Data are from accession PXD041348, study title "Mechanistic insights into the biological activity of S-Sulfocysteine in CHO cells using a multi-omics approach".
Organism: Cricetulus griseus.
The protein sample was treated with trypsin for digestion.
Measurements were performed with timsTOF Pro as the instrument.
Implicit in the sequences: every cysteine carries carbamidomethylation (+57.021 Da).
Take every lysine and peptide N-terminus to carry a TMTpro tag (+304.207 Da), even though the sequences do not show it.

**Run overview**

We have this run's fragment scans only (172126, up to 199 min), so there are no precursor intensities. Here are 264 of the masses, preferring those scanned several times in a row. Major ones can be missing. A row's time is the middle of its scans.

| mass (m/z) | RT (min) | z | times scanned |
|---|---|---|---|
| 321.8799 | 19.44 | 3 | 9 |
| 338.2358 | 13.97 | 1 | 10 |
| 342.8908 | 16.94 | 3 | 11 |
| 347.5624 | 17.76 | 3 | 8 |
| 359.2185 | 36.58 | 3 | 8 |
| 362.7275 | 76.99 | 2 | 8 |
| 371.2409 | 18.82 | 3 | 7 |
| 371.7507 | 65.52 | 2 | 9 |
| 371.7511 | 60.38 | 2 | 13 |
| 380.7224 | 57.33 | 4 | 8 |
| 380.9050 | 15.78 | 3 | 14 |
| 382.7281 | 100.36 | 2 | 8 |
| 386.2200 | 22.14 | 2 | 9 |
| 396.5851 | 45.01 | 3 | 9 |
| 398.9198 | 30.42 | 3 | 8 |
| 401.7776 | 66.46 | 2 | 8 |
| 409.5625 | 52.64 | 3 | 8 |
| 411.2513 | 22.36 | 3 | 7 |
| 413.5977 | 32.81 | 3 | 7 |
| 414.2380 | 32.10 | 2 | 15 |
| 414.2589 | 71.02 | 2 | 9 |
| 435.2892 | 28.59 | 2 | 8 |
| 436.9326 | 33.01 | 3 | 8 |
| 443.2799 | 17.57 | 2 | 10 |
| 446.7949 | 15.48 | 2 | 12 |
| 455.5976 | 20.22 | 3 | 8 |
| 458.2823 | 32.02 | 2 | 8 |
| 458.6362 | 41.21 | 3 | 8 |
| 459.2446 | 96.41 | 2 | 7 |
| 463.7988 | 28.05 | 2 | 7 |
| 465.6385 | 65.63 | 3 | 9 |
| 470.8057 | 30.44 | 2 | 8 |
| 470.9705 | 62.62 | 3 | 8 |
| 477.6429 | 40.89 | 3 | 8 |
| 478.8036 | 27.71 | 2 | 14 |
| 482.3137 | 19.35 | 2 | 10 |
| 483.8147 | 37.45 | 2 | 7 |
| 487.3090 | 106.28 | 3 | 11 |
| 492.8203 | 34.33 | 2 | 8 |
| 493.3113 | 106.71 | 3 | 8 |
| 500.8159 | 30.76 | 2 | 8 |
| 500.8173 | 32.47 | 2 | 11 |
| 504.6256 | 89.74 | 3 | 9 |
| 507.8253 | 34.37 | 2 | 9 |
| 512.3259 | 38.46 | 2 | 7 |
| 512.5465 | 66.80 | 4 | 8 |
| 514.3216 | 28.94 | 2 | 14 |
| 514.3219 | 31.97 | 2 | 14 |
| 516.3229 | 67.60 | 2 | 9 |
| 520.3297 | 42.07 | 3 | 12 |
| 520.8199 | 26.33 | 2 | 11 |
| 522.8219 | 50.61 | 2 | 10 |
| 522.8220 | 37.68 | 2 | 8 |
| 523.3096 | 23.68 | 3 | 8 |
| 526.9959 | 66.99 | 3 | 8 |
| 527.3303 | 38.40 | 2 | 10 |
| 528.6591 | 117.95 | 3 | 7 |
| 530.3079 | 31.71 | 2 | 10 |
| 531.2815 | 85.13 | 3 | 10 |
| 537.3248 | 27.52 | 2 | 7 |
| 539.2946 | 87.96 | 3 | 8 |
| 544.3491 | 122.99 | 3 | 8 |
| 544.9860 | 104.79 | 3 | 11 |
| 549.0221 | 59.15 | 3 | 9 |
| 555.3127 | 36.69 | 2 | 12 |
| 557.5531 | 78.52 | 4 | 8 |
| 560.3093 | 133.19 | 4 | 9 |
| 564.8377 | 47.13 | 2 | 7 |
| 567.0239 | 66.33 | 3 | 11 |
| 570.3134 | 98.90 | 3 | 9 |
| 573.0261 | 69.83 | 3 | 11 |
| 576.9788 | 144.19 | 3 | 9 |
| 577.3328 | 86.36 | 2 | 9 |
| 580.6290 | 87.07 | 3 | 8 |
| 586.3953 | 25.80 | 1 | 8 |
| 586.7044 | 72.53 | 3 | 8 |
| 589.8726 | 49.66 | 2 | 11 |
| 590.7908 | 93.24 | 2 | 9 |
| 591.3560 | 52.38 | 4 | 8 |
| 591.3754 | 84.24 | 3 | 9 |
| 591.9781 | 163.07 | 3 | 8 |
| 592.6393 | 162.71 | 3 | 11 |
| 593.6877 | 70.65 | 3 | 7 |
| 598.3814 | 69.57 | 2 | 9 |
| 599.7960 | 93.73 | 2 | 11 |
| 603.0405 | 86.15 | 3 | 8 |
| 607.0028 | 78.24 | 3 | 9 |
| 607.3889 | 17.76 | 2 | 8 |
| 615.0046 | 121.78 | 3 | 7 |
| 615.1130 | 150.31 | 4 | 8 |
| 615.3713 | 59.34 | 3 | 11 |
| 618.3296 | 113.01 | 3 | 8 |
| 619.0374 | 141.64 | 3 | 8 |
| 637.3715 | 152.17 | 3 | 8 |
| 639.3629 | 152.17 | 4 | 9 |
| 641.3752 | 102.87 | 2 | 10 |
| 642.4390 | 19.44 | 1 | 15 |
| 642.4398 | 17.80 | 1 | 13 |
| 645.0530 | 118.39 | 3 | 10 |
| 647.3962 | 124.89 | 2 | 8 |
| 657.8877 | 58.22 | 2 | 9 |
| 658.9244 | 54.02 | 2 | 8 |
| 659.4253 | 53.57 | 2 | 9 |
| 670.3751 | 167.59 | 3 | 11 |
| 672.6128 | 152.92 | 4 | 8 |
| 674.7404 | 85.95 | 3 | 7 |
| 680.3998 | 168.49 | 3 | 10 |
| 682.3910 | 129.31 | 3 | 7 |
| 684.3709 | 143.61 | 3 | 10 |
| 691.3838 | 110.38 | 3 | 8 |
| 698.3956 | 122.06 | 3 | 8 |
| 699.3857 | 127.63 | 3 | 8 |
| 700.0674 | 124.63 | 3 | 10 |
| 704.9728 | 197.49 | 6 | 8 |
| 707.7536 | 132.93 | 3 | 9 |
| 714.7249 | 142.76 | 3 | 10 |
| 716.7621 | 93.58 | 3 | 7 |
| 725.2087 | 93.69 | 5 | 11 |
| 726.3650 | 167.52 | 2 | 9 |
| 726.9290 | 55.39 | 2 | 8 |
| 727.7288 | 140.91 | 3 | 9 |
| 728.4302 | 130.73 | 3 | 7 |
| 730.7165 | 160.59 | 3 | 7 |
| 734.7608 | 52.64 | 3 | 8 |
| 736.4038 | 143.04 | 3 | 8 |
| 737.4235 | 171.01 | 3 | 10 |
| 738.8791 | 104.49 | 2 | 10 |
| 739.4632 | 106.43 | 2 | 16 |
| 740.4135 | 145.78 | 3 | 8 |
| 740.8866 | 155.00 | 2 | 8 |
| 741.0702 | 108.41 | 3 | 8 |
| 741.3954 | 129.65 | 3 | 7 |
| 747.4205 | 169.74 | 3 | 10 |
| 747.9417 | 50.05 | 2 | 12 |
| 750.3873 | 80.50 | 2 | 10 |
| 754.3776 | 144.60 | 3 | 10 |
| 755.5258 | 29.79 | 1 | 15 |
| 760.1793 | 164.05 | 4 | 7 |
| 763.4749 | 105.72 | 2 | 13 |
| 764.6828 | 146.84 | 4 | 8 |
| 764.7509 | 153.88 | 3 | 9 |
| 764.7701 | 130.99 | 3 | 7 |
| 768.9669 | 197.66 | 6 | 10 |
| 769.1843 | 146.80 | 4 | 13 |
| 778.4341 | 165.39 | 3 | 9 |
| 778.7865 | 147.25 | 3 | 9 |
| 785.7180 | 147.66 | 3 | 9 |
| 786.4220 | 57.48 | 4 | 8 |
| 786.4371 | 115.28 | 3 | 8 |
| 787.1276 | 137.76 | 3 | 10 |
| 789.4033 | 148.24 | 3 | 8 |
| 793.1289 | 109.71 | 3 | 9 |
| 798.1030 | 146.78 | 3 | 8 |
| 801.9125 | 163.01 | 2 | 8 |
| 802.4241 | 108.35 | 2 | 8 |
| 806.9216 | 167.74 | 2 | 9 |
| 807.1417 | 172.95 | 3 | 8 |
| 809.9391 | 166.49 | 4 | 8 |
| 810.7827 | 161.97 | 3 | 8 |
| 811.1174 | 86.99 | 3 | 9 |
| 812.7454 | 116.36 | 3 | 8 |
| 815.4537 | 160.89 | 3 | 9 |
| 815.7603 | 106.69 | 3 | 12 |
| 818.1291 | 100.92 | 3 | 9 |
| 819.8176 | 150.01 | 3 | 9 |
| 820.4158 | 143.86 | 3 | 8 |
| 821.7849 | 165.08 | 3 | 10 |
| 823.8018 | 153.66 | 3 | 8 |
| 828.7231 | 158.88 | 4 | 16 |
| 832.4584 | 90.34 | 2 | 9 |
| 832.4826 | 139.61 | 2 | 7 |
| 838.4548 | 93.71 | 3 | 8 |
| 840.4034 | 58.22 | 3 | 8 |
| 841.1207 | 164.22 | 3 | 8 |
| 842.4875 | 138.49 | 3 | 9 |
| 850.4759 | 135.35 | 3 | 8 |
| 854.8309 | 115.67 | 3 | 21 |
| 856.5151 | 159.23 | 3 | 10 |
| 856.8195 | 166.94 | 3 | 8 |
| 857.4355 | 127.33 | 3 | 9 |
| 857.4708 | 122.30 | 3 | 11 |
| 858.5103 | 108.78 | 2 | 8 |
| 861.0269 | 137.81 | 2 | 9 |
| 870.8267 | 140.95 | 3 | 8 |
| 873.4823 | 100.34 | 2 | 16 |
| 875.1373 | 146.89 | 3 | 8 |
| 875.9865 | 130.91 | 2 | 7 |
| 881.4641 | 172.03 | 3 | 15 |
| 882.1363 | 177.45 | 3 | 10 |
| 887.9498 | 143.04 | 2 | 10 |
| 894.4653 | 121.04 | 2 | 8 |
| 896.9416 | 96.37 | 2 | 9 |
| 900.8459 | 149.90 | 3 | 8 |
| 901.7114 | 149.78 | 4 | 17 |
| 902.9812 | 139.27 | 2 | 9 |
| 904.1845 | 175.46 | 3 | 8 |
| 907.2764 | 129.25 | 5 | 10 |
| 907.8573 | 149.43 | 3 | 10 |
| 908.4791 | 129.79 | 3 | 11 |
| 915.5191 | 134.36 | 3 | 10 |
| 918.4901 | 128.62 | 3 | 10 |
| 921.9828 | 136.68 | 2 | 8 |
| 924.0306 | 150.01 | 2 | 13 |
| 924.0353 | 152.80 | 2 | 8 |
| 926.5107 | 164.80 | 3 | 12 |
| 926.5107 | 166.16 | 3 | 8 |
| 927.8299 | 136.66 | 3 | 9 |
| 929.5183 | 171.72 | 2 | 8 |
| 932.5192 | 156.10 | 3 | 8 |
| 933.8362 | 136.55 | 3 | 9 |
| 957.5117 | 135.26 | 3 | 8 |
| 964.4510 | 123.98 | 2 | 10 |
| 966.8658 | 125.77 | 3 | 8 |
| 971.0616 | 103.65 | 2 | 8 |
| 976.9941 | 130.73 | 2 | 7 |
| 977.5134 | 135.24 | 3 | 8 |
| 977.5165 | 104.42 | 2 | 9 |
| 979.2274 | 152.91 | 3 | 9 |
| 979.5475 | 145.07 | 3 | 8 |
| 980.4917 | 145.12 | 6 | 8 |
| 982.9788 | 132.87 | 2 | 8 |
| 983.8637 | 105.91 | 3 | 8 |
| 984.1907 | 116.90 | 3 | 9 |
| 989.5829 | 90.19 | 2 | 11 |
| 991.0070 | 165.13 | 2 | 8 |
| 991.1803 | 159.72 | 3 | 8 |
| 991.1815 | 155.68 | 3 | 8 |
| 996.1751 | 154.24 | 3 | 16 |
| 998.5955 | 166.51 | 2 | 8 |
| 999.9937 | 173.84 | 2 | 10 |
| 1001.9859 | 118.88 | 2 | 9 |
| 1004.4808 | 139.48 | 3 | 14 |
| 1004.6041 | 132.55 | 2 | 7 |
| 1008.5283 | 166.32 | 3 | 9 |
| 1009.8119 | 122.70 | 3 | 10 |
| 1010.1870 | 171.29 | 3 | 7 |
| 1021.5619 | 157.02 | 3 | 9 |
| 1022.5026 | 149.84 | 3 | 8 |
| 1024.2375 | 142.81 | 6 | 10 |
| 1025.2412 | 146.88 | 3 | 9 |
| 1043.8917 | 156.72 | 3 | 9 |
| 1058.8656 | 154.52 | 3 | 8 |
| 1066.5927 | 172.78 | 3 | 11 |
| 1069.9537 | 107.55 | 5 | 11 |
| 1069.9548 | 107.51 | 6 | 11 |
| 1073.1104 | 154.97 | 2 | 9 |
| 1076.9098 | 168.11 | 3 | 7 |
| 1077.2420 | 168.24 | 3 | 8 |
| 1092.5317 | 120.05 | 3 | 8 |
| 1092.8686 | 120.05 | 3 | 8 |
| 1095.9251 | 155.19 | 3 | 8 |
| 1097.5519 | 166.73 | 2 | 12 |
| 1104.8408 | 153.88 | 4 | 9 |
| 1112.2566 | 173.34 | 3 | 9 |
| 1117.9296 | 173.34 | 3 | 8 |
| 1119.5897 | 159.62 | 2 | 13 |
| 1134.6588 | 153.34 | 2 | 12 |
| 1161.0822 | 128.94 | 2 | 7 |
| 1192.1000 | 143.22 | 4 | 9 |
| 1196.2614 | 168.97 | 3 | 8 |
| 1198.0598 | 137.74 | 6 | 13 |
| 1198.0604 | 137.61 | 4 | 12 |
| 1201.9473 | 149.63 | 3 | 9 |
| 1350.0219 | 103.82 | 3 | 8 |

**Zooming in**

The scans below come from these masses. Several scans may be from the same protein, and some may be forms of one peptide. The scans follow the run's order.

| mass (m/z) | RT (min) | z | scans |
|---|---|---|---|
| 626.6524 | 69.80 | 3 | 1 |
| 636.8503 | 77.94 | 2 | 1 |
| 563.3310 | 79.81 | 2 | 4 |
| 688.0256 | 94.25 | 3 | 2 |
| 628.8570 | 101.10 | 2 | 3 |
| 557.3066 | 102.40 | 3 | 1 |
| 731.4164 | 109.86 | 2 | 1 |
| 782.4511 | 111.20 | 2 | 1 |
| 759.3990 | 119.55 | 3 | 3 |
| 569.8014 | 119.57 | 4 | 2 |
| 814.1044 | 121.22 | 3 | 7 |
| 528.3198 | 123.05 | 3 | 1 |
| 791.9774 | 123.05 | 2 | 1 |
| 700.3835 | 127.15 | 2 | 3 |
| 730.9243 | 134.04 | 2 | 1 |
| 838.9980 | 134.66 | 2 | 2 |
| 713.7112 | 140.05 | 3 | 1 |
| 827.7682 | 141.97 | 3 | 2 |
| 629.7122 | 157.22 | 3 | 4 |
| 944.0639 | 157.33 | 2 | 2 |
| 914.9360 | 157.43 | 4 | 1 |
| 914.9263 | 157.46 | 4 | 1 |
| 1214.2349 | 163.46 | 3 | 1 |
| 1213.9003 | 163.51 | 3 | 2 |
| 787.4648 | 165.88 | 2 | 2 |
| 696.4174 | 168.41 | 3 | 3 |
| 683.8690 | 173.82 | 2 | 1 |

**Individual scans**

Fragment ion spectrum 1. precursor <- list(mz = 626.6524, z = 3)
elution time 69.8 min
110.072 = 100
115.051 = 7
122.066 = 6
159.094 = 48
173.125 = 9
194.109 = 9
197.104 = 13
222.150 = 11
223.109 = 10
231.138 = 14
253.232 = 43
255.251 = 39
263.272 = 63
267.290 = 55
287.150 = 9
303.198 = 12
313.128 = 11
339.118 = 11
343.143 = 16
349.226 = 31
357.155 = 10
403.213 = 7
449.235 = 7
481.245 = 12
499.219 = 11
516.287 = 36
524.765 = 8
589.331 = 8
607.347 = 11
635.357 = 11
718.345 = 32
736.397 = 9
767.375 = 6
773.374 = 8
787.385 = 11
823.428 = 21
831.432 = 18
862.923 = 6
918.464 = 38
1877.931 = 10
Suggested sequence: SGWTSHSISDGNGLR (almost certain, 99%)
Protein: Prostaglandin reductase 1 (Ptgr1, A0A8C2LI73)
Ions assigned:
110.072  Imm-H
159.094  Imm-W
516.287  y(5)
607.347  a(3)
635.357  b(3)
718.345  y(7)
736.397  b(4)
767.375  b(12)^2
823.428  b(5)
831.432  y(8)
918.464  y(9)

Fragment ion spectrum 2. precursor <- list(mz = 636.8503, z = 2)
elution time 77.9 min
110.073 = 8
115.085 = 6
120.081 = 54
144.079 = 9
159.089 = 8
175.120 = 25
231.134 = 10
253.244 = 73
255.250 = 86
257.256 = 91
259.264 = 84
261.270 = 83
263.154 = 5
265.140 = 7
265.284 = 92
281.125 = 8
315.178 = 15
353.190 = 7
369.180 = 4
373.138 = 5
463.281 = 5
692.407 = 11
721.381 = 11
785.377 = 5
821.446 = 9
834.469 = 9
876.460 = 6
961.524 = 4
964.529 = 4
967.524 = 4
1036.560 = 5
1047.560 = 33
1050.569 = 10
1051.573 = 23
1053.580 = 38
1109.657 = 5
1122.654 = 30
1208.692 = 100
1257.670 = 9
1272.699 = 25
Suggested sequence: M[Oxidation]EGFIVTR (highly likely, 90%)
Protein: Prostaglandin reductase 1 (Ptgr1, A0A8C2LI73)
Ions assigned:
120.081  Imm-F
175.120  y(1)
692.407  y(6)
721.381  b(4)-CH4SO
785.377  b(4)
821.446  y(7)
834.469  b(5)-CH4SO
1272.699  parent

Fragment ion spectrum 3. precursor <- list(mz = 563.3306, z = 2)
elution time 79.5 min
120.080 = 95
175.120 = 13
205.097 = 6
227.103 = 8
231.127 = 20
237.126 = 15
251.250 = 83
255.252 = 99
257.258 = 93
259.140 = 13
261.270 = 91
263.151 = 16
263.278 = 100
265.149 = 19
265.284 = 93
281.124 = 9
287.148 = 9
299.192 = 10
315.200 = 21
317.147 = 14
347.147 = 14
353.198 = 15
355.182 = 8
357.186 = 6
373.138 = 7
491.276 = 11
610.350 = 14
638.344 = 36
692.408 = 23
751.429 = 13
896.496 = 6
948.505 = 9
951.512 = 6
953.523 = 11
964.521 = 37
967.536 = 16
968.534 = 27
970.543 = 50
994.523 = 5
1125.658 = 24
Relative to scan 2, the neutral mass is about 147.04 Da lighter. Shared peaks include that scan's y(1) and y(6). Shifted by that mass: scan 2's b(4) to 638.344 (b(3) here).
Suggested sequence: EGFIVTR (more likely than not, 80%)
Protein: Prostaglandin reductase 1 (Ptgr1, A0A8C2LI73), if the peptide is right
Ions assigned:
120.080  Imm-F
175.120  y(1)
259.140  y(2)-NH3
491.276  b(2)
610.350  a(3)
638.344  b(3)
692.408  y(6)
751.429  b(4)
1125.658  parent

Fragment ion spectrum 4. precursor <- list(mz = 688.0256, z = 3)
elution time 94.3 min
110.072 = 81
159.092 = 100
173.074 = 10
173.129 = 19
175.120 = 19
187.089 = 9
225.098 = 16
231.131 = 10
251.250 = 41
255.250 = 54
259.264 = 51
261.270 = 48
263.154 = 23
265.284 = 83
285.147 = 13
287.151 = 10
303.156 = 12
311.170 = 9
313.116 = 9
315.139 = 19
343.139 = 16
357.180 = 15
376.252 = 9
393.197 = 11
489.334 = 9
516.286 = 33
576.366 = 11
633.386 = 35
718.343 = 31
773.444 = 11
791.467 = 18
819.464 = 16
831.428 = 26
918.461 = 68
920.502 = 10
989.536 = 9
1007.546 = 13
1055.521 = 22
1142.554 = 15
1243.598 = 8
Relative to scan 1, the neutral mass is about 184.12 Da heavier. The peaks in common include scan 1's y(5), y(7), y(8) and y(9). Shifted by that mass: scan 1's b(3) to 819.464 (b(5) here), b(5) to 1007.546 (b(7) here).
Suggested sequence: ALSGWTSHSISDGNGLR (almost certain, 99%)
Protein: Prostaglandin reductase 1 (Ptgr1, A0A8C2LI73)
Ions assigned:
110.072  Imm-H
159.092  Imm-W
175.120  y(1)
225.098  internal SH
376.252  b(1)
489.334  b(2)
516.286  y(5)
576.366  b(3)
633.386  b(4)
718.343  y(7)
791.467  a(5)
819.464  b(5)
831.428  y(8)
918.461  y(9)
989.536  b(7)-H2O
1007.546  b(7)
1055.521  y(10)
1142.554  y(11)
1243.598  y(12)

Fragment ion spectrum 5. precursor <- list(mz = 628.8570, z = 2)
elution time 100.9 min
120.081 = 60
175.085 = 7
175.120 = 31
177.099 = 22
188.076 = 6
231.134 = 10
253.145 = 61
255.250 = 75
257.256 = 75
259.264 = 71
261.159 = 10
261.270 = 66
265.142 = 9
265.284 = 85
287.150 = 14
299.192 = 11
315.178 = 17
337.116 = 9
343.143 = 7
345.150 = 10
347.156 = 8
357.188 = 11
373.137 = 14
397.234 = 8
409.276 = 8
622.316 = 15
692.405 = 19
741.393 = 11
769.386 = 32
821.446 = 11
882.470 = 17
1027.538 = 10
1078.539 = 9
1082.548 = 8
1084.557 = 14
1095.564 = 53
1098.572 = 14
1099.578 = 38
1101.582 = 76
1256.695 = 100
Compared with scan 2, this peptide measures about 15.99 Da lighter. Shared peaks include that scan's y(1), y(6) and y(7). Moved by the same mass: scan 2's b(4) to 769.386.
Suggested sequence: MEGFIVTR (almost certain, 99%)
Protein: Prostaglandin reductase 1 (Ptgr1, A0A8C2LI73)
Ions assigned:
120.081  Imm-F
175.120  y(1)
622.316  b(3)
692.405  y(6)
741.393  a(4)
769.386  b(4)
821.446  y(7)
882.470  b(5)
1256.695  parent

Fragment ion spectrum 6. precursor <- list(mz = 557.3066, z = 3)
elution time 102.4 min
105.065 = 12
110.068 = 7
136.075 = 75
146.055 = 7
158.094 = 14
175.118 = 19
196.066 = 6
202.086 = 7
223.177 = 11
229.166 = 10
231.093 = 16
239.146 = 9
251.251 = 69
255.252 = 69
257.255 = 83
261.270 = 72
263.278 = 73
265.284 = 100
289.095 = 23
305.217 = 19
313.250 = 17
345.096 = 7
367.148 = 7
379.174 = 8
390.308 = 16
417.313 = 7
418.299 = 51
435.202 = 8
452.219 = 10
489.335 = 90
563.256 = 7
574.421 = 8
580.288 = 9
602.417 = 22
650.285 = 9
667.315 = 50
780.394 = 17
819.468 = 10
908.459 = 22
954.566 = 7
Suggested sequence: IAICGAISQYNR (almost certain, 99%)
Protein: Prostaglandin reductase 1 (Ptgr1, A0A8C2LI73)
Ions assigned:
136.075  Imm-Y
158.094  y(1)-NH3
175.118  y(1)
289.095  internal CGA
390.308  a(1)
418.299  b(1)
435.202  y(3)-NH3
452.219  y(3)
489.335  b(2)
563.256  y(4)-NH3
574.421  a(3)
580.288  y(4)
602.417  b(3)
650.285  y(5)-NH3
667.315  y(5)
780.394  y(6)
819.468  b(5)
908.459  y(8)

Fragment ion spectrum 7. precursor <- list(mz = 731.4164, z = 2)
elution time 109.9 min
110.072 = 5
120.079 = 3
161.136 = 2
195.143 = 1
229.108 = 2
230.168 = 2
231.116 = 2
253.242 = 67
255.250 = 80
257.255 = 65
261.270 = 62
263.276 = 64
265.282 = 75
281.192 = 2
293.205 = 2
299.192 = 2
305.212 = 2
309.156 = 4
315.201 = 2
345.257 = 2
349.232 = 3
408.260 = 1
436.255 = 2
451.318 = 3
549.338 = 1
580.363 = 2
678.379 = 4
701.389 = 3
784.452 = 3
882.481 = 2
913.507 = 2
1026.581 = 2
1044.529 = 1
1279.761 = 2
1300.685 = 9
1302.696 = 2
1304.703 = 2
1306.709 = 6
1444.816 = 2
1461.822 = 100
Suggested sequence: MLEGFEK (about even, 50%)
Protein: Prostaglandin reductase 1 (Ptgr1, A0A8C2LI73), if the peptide is right
Ions assigned:
120.079  Imm-F
305.212  intact tag
408.260  a(1)
436.255  b(1)
451.318  y(1)
549.338  b(2)
580.363  y(2)
678.379  b(3)
784.452  y(4)
882.481  b(5)
913.507  y(5)
1026.581  y(6)
1461.822  parent

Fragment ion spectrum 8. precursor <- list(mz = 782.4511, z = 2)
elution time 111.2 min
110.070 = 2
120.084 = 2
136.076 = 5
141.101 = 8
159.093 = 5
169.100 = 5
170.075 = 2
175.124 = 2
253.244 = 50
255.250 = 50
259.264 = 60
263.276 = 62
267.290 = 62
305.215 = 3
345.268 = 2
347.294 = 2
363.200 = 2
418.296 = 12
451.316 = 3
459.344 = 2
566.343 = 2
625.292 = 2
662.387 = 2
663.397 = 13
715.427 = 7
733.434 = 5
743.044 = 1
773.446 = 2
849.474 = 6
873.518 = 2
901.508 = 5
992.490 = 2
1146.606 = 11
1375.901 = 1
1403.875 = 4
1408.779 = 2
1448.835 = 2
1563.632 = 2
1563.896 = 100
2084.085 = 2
Suggested sequence: LPAEWPDK (highly likely, 90%)
Protein: Prostaglandin reductase 1 (Ptgr1, A0A8C2LI73)
Ions assigned:
159.093  Imm-W
305.215  intact tag
418.296  b(1)
451.316  y(1)
566.343  y(2)
663.397  y(3)
715.427  b(4)
773.446  parent-H2O^2
849.474  y(4)
901.508  b(5)
1146.606  y(7)
1563.896  parent

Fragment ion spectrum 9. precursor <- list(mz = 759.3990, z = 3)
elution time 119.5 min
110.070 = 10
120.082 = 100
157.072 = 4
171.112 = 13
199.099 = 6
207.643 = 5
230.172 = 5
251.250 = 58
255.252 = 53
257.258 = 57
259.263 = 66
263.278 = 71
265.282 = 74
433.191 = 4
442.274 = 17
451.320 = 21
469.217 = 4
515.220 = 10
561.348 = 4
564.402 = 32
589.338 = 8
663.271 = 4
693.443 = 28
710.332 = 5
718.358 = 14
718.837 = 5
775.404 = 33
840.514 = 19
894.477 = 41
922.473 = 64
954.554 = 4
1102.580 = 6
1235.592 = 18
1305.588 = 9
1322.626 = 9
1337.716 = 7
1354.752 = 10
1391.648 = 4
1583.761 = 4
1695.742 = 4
Suggested sequence: HFEGFPTDSNFELK (almost certain, 99%)
Protein: Prostaglandin reductase 1 (Ptgr1, A0A8C2LI73)
Ions assigned:
110.070  Imm-H
120.082  Imm-F
442.274  b(1)
451.320  y(1)
561.348  a(2)
564.402  y(2)
589.338  b(2)
693.443  y(3)
710.332  b(10)-NH3^2
718.837  b(10)^2
775.404  b(4)
840.514  y(4)
894.477  a(5)
922.473  b(5)
954.554  y(5)
1235.592  b(8)
1322.626  b(9)
1583.761  b(11)
1695.742  b(12)-NH3

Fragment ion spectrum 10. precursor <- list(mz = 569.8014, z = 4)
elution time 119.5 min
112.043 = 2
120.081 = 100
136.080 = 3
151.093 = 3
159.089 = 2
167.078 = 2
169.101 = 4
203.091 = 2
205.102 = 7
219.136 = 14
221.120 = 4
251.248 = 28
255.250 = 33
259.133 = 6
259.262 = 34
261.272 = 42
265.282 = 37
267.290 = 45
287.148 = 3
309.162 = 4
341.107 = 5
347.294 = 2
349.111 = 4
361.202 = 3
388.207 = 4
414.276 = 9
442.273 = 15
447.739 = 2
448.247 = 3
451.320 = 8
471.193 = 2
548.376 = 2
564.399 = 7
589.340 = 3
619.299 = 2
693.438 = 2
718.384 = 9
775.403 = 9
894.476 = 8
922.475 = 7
The same neutral mass as scan 9, at another charge and at about the same time. Recurring here: that scan's b(1), b(2), b(4), b(5), y(1), y(2) and y(3).
Suggested sequence: HFEGFPTDSNFELK (almost certain, 99%)
Protein: Prostaglandin reductase 1 (Ptgr1, A0A8C2LI73)
Ions assigned:
120.081  Imm-F
388.207  b(4)^2
414.276  a(1)
442.273  b(1)
451.320  y(1)
564.399  y(2)
589.340  b(2)
693.438  y(3)
718.384  b(3)
775.403  b(4)
894.476  a(5)
922.475  b(5)

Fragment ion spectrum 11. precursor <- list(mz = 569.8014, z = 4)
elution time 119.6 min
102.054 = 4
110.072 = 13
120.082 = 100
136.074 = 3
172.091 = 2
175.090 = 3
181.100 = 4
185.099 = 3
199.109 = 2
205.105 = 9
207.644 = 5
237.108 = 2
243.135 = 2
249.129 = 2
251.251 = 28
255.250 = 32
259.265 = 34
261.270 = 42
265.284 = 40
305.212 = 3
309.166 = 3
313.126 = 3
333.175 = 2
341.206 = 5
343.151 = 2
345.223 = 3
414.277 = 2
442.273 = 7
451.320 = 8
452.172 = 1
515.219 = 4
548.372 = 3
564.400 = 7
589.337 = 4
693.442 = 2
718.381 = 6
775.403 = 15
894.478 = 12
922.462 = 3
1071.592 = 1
The same precursor as scan 10 and at about the same time. The peaks in common include that scan's b(1), b(2), b(3), b(4), b(5), y(1), y(2) and y(3).
Suggested sequence: HFEGFPTDSNFELK (almost certain, 99%)
Protein: Prostaglandin reductase 1 (Ptgr1, A0A8C2LI73)
Ions assigned:
102.054  Imm-E
110.072  Imm-H
120.082  Imm-F
305.212  intact tag
414.277  a(1)
442.273  b(1)
451.320  y(1)
564.400  y(2)
589.337  b(2)
693.442  y(3)
718.381  b(3)
775.403  b(4)
894.478  a(5)
922.462  b(5)

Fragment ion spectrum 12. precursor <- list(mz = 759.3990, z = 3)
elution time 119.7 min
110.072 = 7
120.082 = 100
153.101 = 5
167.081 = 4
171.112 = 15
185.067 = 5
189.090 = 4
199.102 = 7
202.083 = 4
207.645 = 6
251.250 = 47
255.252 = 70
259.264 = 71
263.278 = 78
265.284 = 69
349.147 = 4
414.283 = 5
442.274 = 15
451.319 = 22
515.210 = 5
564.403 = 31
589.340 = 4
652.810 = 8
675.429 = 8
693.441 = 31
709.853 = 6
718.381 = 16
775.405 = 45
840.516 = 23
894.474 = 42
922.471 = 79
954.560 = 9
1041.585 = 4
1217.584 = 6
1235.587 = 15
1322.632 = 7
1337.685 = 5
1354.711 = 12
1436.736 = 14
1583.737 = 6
Same precursor as scan 9 and at about the same time. Shared peaks include that scan's b(8), b(9), b(11), y(1), y(2), y(3), y(4) and y(5).
Suggested sequence: HFEGFPTDSNFELK (almost certain, 99%)
Protein: Prostaglandin reductase 1 (Ptgr1, A0A8C2LI73)
Ions assigned:
110.072  Imm-H
120.082  Imm-F
202.083  internal SN
349.147  internal SNF
414.283  a(1)
442.274  b(1)
451.319  y(1)
515.210  internal PTDSN
564.403  y(2)
589.340  b(2)
652.810  b(9)-H2O^2
675.429  y(3)-H2O
693.441  y(3)
718.381  b(3)
775.405  b(4)
840.516  y(4)
894.474  a(5)
922.471  b(5)
954.560  y(5)
1041.585  y(6)
1217.584  b(8)-H2O
1235.587  b(8)
1322.632  b(9)
1337.685  y(9)-NH3
1354.711  y(9)
1583.737  b(11)

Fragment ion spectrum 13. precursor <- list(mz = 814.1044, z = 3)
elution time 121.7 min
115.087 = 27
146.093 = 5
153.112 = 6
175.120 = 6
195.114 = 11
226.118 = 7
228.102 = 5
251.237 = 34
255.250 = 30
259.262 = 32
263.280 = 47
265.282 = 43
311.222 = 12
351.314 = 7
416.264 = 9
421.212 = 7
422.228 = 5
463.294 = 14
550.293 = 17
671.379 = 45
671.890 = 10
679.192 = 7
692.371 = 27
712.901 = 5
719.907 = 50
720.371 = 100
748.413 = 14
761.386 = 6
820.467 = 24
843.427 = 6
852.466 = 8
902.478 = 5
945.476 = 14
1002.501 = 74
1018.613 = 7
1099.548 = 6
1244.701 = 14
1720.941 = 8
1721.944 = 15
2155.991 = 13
Suggested sequence: TGPCPQGPPPEVVIYQQLR (almost certain, 99%)
Protein: Prostaglandin reductase 1 (Ptgr1, A0A8C2LI73)
Ions assigned:
175.120  y(1)
195.114  internal PP
226.118  internal PQ
416.264  y(3)
421.212  internal PPPE
671.379  y(11)^2
692.371  a(4)
719.907  y(12)^2
720.371  b(4)
748.413  y(13)^2
820.467  y(6)
852.466  y(15)-NH3^2
945.476  b(6)
1002.501  b(7)
1018.613  y(8)
1099.548  b(8)
1244.701  y(10)
1720.941  y(15)
1721.944  y(15) isotope

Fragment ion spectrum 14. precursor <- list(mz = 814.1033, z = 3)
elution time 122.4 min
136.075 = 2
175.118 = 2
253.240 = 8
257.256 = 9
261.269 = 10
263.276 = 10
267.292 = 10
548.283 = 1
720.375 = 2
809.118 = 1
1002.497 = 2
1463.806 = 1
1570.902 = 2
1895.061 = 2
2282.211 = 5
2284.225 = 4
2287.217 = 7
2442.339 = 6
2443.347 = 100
Same precursor as scan 13. The peaks in common include scan 13's b(4), b(7) and y(1).
Suggested sequence: TGPCPQGPPPEVVIYQQLR (about even, 60%)
Protein: Prostaglandin reductase 1 (Ptgr1, A0A8C2LI73), if the peptide is right
Ions assigned:
136.075  Imm-Y
175.118  y(1)
720.375  b(4)
1002.497  b(7)

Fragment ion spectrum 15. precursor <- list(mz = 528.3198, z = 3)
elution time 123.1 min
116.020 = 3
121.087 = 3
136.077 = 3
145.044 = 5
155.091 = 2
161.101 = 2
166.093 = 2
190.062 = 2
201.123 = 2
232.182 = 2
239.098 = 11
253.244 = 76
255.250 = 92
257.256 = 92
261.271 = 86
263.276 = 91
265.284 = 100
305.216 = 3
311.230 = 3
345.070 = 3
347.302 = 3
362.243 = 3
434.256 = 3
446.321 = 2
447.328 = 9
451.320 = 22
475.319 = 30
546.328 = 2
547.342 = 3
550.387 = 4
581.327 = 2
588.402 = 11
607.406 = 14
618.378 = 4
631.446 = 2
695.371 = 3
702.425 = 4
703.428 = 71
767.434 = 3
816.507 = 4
Suggested sequence: GLLDICGVK (almost certain, 99%)
Protein: Prostaglandin reductase 1 (Ptgr1, A0A8C2LI73)
Ions assigned:
305.216  intact tag
447.328  a(2)
451.320  y(1)
475.319  b(2)
550.387  y(2)
588.402  b(3)
607.406  y(3)
703.428  b(4)
767.434  y(4)
816.507  b(5)

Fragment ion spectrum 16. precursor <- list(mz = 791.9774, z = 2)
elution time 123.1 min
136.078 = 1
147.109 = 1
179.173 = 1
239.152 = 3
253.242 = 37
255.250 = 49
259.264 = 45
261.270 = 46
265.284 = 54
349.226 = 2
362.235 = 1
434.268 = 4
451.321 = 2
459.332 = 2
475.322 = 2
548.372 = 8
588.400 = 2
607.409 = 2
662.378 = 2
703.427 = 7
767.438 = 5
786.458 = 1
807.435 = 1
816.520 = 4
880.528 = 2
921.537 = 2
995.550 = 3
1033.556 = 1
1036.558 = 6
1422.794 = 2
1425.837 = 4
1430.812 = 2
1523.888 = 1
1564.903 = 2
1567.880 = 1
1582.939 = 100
Same neutral mass as scan 15, in a different charge state and at about the same time. Recurring here: scan 15's b(2), b(3), b(4), b(5), y(1), y(3) and y(4).
Suggested sequence: GLLDICGVK (highly likely, 90%)
Protein: Prostaglandin reductase 1 (Ptgr1, A0A8C2LI73)
Ions assigned:
362.235  b(1)
451.321  y(1)
475.322  b(2)
588.400  b(3)
607.409  y(3)
703.427  b(4)
767.438  y(4)
816.520  b(5)
880.528  y(5)
995.550  y(6)
1033.556  b(7)
1582.939  parent

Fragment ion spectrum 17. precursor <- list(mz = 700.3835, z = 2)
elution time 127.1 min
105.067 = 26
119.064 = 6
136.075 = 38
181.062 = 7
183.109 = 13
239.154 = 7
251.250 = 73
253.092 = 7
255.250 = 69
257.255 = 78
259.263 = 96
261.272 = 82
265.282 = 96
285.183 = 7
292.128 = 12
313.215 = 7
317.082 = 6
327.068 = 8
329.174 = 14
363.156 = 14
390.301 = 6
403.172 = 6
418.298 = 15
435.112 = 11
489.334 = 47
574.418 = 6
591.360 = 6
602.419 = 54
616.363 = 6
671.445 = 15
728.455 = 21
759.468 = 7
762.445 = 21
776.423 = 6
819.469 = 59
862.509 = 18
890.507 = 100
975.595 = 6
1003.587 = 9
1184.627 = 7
Against scan 6, the neutral mass is about 270.15 Da lighter. Shared peaks include that scan's b(1), b(2), b(3) and b(5).
Suggested sequence: IAICGAISQY (almost certain, 99%)
Protein: Prostaglandin reductase 1 (Ptgr1, A0A8C2LI73)
Ions assigned:
136.075  Imm-Y
292.128  y(2)-H2O
390.301  a(1)
418.298  b(1)
489.334  b(2)
574.418  a(3)
602.419  b(3)
762.445  b(4)
819.469  b(5)
862.509  a(6)
890.507  b(6)
975.595  a(7)
1003.587  b(7)

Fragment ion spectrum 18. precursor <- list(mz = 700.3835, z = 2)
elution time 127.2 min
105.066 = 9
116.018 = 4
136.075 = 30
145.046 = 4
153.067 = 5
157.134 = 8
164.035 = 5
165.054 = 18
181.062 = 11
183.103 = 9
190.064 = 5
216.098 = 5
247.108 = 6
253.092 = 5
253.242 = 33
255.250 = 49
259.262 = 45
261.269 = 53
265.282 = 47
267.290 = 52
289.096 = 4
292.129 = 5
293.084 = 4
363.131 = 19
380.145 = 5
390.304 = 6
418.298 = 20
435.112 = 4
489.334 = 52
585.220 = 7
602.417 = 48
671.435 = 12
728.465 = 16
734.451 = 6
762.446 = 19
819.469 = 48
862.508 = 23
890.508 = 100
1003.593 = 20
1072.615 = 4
Same precursor as scan 17 and at about the same time. Shared peaks include scan 17's b(1), b(2), b(3), b(4), b(5), b(6) and b(7).
Suggested sequence: IAICGAISQY (almost certain, 99%)
Protein: Prostaglandin reductase 1 (Ptgr1, A0A8C2LI73)
Ions assigned:
136.075  Imm-Y
216.098  internal SQ
289.096  internal CGA
292.129  y(2)-H2O
380.145  y(3)-NH3
390.304  a(1)
418.298  b(1)
489.334  b(2)
602.417  b(3)
734.451  a(4)
762.446  b(4)
819.469  b(5)
862.508  a(6)
890.508  b(6)
1003.593  b(7)
1072.615  b(8)-H2O

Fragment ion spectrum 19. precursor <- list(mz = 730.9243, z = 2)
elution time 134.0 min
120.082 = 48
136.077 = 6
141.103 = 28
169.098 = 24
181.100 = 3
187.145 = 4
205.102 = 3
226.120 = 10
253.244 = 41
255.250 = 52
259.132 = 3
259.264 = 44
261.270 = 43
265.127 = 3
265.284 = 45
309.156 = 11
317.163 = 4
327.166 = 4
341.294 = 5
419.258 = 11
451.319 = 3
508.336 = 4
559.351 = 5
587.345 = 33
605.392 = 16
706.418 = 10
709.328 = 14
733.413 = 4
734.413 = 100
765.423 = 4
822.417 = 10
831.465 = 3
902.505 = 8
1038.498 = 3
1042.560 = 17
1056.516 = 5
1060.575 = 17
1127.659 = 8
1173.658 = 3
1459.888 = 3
Suggested sequence: NPAFPAGTIVVA (almost certain, 99%)
Protein: Prostaglandin reductase 1 (Ptgr1, A0A8C2LI73)
Ions assigned:
120.082  Imm-F
226.120  internal PAG
327.166  internal PAGT
419.258  b(1)
559.351  y(6)
587.345  b(3)
706.418  a(4)
734.413  b(4)
831.465  b(5)
902.505  b(6)
1042.560  b(8)-H2O
1060.575  b(8)
1173.658  b(9)

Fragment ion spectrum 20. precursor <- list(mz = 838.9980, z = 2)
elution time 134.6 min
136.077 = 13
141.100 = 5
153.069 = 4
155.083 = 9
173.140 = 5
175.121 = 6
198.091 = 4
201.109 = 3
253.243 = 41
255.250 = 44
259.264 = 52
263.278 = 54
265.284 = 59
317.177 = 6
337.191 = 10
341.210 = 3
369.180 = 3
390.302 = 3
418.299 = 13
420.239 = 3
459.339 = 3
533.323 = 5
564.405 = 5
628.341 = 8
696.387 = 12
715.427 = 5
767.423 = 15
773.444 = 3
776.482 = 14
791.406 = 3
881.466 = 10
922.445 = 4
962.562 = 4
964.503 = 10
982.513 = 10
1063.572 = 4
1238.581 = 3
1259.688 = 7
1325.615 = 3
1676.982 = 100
Relative to scan 8, the neutral mass is about 113.09 Da heavier. Shared peaks include that scan's b(1) and b(4). Moved by the same mass: that scan's y(1) to 564.405 (y(2) here), y(3) to 776.482 (y(4) here), y(4) to 962.562 (y(5) here), y(7) to 1259.688 (y(8) here).
Suggested sequence: LPAEWPDKL (more likely than not, 80%)
Protein: Prostaglandin reductase 1 (Ptgr1, A0A8C2LI73), if the peptide is right
Ions assigned:
390.302  a(1)
418.299  b(1)
564.405  y(2)
715.427  b(4)
773.444  b(8)^2
776.482  y(4)
962.562  y(5)
1259.688  y(8)
1676.982  parent

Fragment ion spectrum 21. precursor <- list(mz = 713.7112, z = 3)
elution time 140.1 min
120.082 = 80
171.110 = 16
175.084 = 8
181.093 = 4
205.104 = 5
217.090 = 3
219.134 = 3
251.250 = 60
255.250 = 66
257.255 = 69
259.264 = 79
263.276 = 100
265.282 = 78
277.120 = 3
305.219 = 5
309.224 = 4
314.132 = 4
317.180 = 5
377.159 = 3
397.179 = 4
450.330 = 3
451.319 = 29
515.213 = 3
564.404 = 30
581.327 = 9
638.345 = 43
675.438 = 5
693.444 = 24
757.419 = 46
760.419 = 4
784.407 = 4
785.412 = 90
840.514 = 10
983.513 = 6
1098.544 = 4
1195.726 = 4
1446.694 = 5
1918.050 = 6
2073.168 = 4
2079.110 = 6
Compared with scan 9, this peptide measures about 137.06 Da lighter. The peaks in common include that scan's y(1), y(2), y(3) and y(4). Shifted by that mass: scan 9's b(4) to 638.345 (b(3) here), b(5) to 785.412 (b(4) here), b(8) to 1098.544 (b(7) here), b(11) to 1446.694 (b(10) here).
Suggested sequence: FEGFPTDSNFELK (almost certain, 99%)
Protein: Prostaglandin reductase 1 (Ptgr1, A0A8C2LI73)
Ions assigned:
120.082  Imm-F
314.132  internal PTD
451.319  y(1)
564.404  y(2)
581.327  b(2)
638.345  b(3)
675.438  y(3)-H2O
693.444  y(3)
757.419  a(4)
785.412  b(4)
840.514  y(4)
983.513  b(6)
1098.544  b(7)
1446.694  b(10)

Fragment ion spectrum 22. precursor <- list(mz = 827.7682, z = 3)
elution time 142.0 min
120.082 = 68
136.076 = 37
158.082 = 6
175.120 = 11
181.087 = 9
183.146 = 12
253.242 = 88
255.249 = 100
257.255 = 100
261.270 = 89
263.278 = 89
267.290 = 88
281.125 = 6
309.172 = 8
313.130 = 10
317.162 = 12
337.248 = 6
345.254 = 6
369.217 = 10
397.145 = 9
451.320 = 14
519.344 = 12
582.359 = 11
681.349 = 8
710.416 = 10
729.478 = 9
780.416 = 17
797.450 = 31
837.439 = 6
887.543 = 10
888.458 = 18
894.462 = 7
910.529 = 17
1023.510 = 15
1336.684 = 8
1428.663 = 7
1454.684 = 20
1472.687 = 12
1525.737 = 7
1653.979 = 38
Suggested sequence: FDNVGGEFSNTVISQMK (almost certain, 99%)
Protein: Prostaglandin reductase 1 (Ptgr1, A0A8C2LI73)
Ions assigned:
120.082  Imm-F
451.320  y(1)
582.359  y(2)
681.349  b(3)
710.416  y(3)
780.416  b(4)
797.450  y(4)
837.439  b(5)
894.462  b(6)
910.529  y(5)
1023.510  b(7)
1454.684  b(11)-H2O
1472.687  b(11)

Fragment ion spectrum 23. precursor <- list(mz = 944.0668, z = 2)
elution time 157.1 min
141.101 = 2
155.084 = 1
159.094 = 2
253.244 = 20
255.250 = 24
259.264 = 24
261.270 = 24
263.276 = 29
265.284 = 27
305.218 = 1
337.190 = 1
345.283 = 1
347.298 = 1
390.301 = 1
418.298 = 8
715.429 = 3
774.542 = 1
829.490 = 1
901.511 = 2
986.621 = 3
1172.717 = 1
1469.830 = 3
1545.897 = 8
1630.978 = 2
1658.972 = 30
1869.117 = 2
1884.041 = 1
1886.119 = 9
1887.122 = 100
Compared with scan 8, the neutral mass is about 323.23 Da heavier. The peaks in common include that scan's b(1), b(4) and b(5). Shifted by that mass: that scan's y(1) to 774.542 (y(4) here), y(3) to 986.621 (y(6) here), y(7) to 1469.830 (y(10) here).
Suggested sequence: LPAEWPDKLPL (almost certain, 99%)
Protein: Prostaglandin reductase 1 (Ptgr1, A0A8C2LI73)
Ions assigned:
159.094  Imm-W
390.301  a(1)
418.298  b(1)
715.429  b(4)
774.542  y(4)
901.511  b(5)
986.621  y(6)
1469.830  y(10)
1545.897  b(8)
1630.978  a(9)
1658.972  b(9)
1887.122  parent

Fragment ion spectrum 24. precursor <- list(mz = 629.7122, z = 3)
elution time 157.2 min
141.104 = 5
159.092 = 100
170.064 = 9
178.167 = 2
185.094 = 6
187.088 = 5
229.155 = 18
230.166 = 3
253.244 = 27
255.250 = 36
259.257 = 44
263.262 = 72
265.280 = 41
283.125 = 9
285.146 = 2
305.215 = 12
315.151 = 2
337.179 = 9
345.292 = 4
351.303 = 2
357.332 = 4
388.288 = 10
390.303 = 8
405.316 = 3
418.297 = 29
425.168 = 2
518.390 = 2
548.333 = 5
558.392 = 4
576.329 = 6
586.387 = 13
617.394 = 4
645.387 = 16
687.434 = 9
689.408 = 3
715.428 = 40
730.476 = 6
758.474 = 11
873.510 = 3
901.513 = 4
Same neutral mass as scan 23, in a different charge state and at about the same time. The peaks in common include scan 23's b(1), b(4) and b(5).
Suggested sequence: LPAEWPDKLPL (almost certain, 98%)
Protein: Prostaglandin reductase 1 (Ptgr1, A0A8C2LI73)
Ions assigned:
159.092  Imm-W
229.155  y(2)
305.215  intact tag
390.303  a(1)
418.297  b(1)
558.392  a(3)
586.387  b(3)
645.387  internal PDK
687.434  a(4)
715.428  b(4)
758.474  internal PDKL
873.510  a(5)
901.513  b(5)

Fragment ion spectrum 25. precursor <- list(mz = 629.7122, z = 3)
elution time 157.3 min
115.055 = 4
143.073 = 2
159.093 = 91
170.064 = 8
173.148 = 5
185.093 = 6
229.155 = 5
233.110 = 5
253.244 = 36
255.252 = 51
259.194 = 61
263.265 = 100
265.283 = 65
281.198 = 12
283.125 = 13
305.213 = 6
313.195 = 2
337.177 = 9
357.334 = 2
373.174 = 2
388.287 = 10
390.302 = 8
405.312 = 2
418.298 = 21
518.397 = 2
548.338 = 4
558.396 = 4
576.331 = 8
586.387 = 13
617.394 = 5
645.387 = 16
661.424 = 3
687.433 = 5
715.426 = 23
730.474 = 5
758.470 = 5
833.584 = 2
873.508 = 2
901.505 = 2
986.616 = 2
Same precursor as scan 24 and at about the same time. The peaks in common include that scan's b(1), b(3), b(4), b(5) and y(2).
Suggested sequence: LPAEWPDKLPL (more likely than not, 65%)
Protein: Prostaglandin reductase 1 (Ptgr1, A0A8C2LI73), if the peptide is right
Ions assigned:
159.093  Imm-W
229.155  y(2)
305.213  intact tag
390.302  a(1)
418.298  b(1)
558.396  a(3)
586.387  b(3)
645.387  internal PDK
687.433  a(4)
715.426  b(4)
758.470  internal PDKL
873.508  a(5)
901.505  b(5)
986.616  y(6)

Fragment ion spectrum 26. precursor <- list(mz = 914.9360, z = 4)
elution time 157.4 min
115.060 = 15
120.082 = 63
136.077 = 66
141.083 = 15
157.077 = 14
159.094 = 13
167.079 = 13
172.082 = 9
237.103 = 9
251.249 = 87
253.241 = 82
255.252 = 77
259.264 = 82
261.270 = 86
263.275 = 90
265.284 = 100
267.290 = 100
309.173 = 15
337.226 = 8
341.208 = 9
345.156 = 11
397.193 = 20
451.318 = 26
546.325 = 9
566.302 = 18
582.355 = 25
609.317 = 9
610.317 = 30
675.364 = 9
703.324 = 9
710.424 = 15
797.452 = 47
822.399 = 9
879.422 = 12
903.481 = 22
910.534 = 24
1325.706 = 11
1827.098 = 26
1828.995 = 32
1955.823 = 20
Against scan 22, the neutral mass is about 1175.43 Da heavier. Shared peaks include that scan's y(1), y(2), y(3), y(4) and y(5). Shifted by that mass: that scan's b(4) to 1955.823 (b(14) here).
Suggested sequence: M[Oxidation]ASPDGYDCYFDNVGGEFSNTVISQMK (highly likely, 90%)
Protein: Prostaglandin reductase 1 (Ptgr1, A0A8C2LI73)
Ions assigned:
120.082  Imm-F
136.077  Imm-Y
451.318  y(1)
546.325  b(3)-CH4SO
582.355  y(2)
610.317  b(3)
710.424  y(3)
797.452  y(4)
822.399  b(5)
879.422  b(6)
910.534  y(5)
1955.823  b(14)

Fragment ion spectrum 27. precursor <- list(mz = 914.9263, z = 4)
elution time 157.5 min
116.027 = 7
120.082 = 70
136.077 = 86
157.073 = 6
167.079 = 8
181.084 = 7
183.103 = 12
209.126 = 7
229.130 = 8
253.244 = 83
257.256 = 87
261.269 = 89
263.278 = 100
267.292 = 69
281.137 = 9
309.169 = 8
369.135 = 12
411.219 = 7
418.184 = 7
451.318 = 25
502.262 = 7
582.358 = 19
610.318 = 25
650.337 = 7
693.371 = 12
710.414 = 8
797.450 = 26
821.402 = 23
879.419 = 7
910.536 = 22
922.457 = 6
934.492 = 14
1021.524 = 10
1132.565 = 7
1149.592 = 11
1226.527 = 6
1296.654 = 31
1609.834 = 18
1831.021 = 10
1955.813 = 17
Same precursor as scan 26 and at about the same time. Recurring here: scan 26's b(3), b(6), b(14), y(1), y(2), y(3), y(4) and y(5).
Suggested sequence: M[Oxidation]ASPDGYDCYFDNVGGEFSNTVISQMK (highly likely, 90%)
Protein: Prostaglandin reductase 1 (Ptgr1, A0A8C2LI73)
Ions assigned:
120.082  Imm-F
136.077  Imm-Y
451.318  y(1)
582.358  y(2)
610.318  b(3)
710.414  y(3)
797.450  y(4)
879.419  b(6)
910.536  y(5)
1955.813  b(14)

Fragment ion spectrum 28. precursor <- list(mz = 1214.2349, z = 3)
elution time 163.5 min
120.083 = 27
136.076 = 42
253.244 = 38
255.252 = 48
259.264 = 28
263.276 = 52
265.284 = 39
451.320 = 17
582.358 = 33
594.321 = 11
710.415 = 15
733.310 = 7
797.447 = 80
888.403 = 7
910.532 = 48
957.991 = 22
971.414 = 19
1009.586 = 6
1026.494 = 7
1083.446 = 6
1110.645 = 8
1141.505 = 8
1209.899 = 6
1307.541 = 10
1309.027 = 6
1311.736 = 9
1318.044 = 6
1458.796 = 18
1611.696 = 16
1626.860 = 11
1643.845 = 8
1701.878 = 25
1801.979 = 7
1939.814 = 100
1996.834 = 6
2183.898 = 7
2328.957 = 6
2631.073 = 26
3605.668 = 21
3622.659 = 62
Compared with scan 27, the neutral mass is about 15.99 Da lighter. Recurring here: that scan's y(1), y(2), y(3), y(4) and y(5). Shifted by that mass: scan 27's b(3) to 594.321, b(14) to 1939.814.
Suggested sequence: MASPDGYDCYFDNVGGEFSNTVISQMK (almost certain, 99%)
Protein: Prostaglandin reductase 1 (Ptgr1, A0A8C2LI73)
Ions assigned:
120.083  Imm-F
136.076  Imm-Y
451.320  y(1)
582.358  y(2)
594.321  b(3)
710.415  y(3)
797.447  y(4)
910.532  y(5)
957.991  y(15)^2
1009.586  y(6)
1026.494  b(7)
1110.645  y(7)
1141.505  b(8)
1311.736  y(9)
1458.796  y(10)
1626.860  y(12)-H2O
1701.878  y(13)
1939.814  b(14)
1996.834  b(15)

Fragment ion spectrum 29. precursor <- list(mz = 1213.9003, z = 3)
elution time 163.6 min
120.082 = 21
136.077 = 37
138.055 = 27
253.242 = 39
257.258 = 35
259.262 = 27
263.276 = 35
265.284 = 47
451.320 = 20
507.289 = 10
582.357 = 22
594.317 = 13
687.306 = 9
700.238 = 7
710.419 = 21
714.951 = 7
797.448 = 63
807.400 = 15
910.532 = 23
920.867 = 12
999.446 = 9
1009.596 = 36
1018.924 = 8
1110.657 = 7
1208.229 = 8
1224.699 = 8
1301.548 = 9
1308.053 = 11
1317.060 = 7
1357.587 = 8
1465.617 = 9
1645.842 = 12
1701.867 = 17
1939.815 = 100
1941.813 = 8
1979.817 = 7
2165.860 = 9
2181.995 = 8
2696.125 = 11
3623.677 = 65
Suggested sequence: MASP[Oxidation]DGYDCYFDN[Ammonia-loss]VGGEFSNTVISQMK (less likely, 35%)
Protein: Prostaglandin reductase 1 (Ptgr1, A0A8C2LI73), if the peptide is right
Ions assigned:
120.082  Imm-F
136.077  Imm-Y
451.320  y(1)
507.289  b(2)
582.357  y(2)
594.317  b(3)
710.419  y(3)
797.448  y(4)
910.532  y(5)
1009.596  y(6)
1110.657  y(7)
1208.229  parent-NH3^3
1224.699  y(8)
1701.867  y(13)

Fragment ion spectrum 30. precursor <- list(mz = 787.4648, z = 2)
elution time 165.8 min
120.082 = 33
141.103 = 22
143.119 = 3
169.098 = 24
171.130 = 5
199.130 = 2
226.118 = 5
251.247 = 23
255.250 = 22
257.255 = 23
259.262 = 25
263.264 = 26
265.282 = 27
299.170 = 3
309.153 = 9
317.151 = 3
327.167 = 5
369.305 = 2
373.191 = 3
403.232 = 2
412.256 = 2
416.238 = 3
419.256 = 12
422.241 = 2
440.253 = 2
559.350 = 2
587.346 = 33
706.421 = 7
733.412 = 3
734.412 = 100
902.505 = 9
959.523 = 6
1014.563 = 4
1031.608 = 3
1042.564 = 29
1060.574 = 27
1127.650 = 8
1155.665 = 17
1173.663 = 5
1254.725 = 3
Against scan 19, the neutral mass is about 113.08 Da heavier. Shared peaks include scan 19's b(1), b(3), b(4), b(6), b(8) and b(9).
Suggested sequence: NPAFPAGTIVVAL (almost certain, 99%)
Protein: Prostaglandin reductase 1 (Ptgr1, A0A8C2LI73)
Ions assigned:
120.082  Imm-F
141.103  internal PA-CO
169.098  internal PA
226.118  internal PAG
327.167  internal PAGT
419.256  b(1)
559.350  a(3)
587.346  b(3)
706.421  a(4)
734.412  b(4)
902.505  b(6)
959.523  b(7)
1042.564  b(8)-H2O
1060.574  b(8)
1155.665  y(12)
1173.663  b(9)
1254.725  b(10)-H2O

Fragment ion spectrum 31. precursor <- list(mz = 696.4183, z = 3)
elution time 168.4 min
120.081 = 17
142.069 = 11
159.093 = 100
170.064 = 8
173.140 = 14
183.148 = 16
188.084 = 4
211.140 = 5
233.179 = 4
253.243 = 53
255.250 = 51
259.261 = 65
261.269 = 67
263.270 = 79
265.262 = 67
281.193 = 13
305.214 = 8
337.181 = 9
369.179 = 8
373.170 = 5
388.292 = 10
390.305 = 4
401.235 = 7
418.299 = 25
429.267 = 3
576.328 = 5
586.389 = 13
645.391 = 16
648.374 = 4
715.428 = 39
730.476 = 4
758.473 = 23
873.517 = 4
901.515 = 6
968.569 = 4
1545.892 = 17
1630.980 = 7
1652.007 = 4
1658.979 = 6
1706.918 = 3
Against scan 23, the neutral mass is about 200.11 Da heavier. Recurring here: scan 23's b(1), b(4), b(5), b(8) and b(9).
Suggested sequence: LPAEWPDKLPLSL (almost certain, 99%)
Protein: Prostaglandin reductase 1 (Ptgr1, A0A8C2LI73)
Ions assigned:
159.093  Imm-W
305.214  intact tag
390.305  a(1)
418.299  b(1)
429.267  y(4)
586.389  b(3)
645.391  internal PDK
715.428  b(4)
758.473  internal PDKL
873.517  a(5)
901.515  b(5)
1545.892  b(8)
1630.980  a(9)
1658.979  b(9)

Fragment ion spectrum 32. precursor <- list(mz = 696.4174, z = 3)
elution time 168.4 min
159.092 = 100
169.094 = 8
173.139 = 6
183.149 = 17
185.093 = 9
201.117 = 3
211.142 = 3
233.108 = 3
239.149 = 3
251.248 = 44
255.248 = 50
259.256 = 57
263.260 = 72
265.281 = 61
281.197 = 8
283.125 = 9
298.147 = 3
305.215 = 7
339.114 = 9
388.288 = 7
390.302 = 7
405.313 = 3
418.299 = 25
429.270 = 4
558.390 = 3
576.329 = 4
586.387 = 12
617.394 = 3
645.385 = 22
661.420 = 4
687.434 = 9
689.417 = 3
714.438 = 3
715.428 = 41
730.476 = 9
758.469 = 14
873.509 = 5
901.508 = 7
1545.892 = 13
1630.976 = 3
Same precursor as scan 31 and at about the same time. The peaks in common include that scan's b(1), b(3), b(4), b(5), b(8) and y(4).
Suggested sequence: LPAEWPDKLPLSL (almost certain, 99%)
Protein: Prostaglandin reductase 1 (Ptgr1, A0A8C2LI73)
Ions assigned:
159.092  Imm-W
305.215  intact tag
390.302  a(1)
418.299  b(1)
429.270  y(4)
558.390  a(3)
586.387  b(3)
645.385  internal PDK
661.420  internal DKL
687.434  a(4)
715.428  b(4)
758.469  internal PDKL
873.509  a(5)
901.508  b(5)
1545.892  b(8)

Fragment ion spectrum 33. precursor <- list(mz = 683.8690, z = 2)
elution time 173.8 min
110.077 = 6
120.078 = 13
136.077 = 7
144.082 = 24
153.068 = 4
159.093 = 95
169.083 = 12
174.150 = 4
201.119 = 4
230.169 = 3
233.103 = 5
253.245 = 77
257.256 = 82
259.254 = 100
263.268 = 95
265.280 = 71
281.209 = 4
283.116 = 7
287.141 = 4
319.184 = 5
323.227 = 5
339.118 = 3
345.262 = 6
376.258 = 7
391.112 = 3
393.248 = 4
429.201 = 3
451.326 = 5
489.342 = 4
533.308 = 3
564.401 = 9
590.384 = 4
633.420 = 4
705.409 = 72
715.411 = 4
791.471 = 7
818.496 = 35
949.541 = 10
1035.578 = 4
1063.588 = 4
Suggested sequence: ALTDLMNWV (almost certain, 99%)
Protein: Prostaglandin reductase 1 (Ptgr1, A0A8C2LI73)
Ions assigned:
159.093  Imm-W
376.258  b(1)
489.342  b(2)
590.384  b(3)
705.409  b(4)
818.496  b(5)
949.541  b(6)
1063.588  b(7)

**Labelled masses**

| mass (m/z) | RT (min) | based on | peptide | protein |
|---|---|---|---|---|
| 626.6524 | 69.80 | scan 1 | SGWTSHSISDGNGLR | Ptgr1 |
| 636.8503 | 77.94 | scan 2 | M[Oxidation]EGFIVTR | Ptgr1 |
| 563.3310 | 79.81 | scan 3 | EGFIVTR (uncertain) | Ptgr1, if the peptide is right |
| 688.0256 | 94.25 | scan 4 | ALSGWTSHSISDGNGLR | Ptgr1 |
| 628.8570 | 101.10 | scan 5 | MEGFIVTR | Ptgr1 |
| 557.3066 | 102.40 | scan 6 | IAICGAISQYNR | Ptgr1 |
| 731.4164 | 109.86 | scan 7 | MLEGFEK (only a guess) | Ptgr1, if the peptide is right |
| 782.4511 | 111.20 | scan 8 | LPAEWPDK | Ptgr1 |
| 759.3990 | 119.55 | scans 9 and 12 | HFEGFPTDSNFELK | Ptgr1 |
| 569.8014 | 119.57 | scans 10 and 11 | HFEGFPTDSNFELK | Ptgr1 |
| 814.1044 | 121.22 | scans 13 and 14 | TGPCPQGPPPEVVIYQQLR | Ptgr1 |
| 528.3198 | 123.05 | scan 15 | GLLDICGVK | Ptgr1 |
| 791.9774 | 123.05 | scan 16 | GLLDICGVK | Ptgr1 |
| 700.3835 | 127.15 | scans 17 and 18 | IAICGAISQY | Ptgr1 |
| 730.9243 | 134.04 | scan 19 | NPAFPAGTIVVA | Ptgr1 |
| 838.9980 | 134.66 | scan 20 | LPAEWPDKL (uncertain) | Ptgr1, if the peptide is right |
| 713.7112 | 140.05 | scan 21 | FEGFPTDSNFELK | Ptgr1 |
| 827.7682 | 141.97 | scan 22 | FDNVGGEFSNTVISQMK | Ptgr1 |
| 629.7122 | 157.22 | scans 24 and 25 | LPAEWPDKLPL | Ptgr1 |
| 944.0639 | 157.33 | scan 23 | LPAEWPDKLPL | Ptgr1 |
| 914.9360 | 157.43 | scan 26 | M[Oxidation]ASPDGYDCYFDNVGGEFSNTVISQMK | Ptgr1 |
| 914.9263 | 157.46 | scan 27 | M[Oxidation]ASPDGYDCYFDNVGGEFSNTVISQMK | Ptgr1 |
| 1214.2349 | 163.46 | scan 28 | MASPDGYDCYFDNVGGEFSNTVISQMK | Ptgr1 |
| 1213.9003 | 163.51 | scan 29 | MASP[Oxidation]DGYDCYFDN[Ammonia-loss]VGGEFSNTVISQMK (only a guess) | Ptgr1, if the peptide is right |
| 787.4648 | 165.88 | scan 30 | NPAFPAGTIVVAL | Ptgr1 |
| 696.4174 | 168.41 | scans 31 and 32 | LPAEWPDKLPLSL | Ptgr1 |
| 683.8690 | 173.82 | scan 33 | ALTDLMNWV | Ptgr1 |

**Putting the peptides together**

- Scans 1, 2, 4, 5, 6, 8, 9, 10, 11, 12, 13, 15, 16, 17, 18, 19, 21, 22, 23, 24, 26, 27, 28, 30, 31, 32 and 33: 17 peptides of Prostaglandin reductase 1 (Ptgr1, A0A8C2LI73). These scans cover residues 12-25, 76-103, 105-117, 132-140, 205-231, 236-274 and 283-291 of its 329 residues. Scans 3, 7, 14, 20, 25 and 29 may belong here too.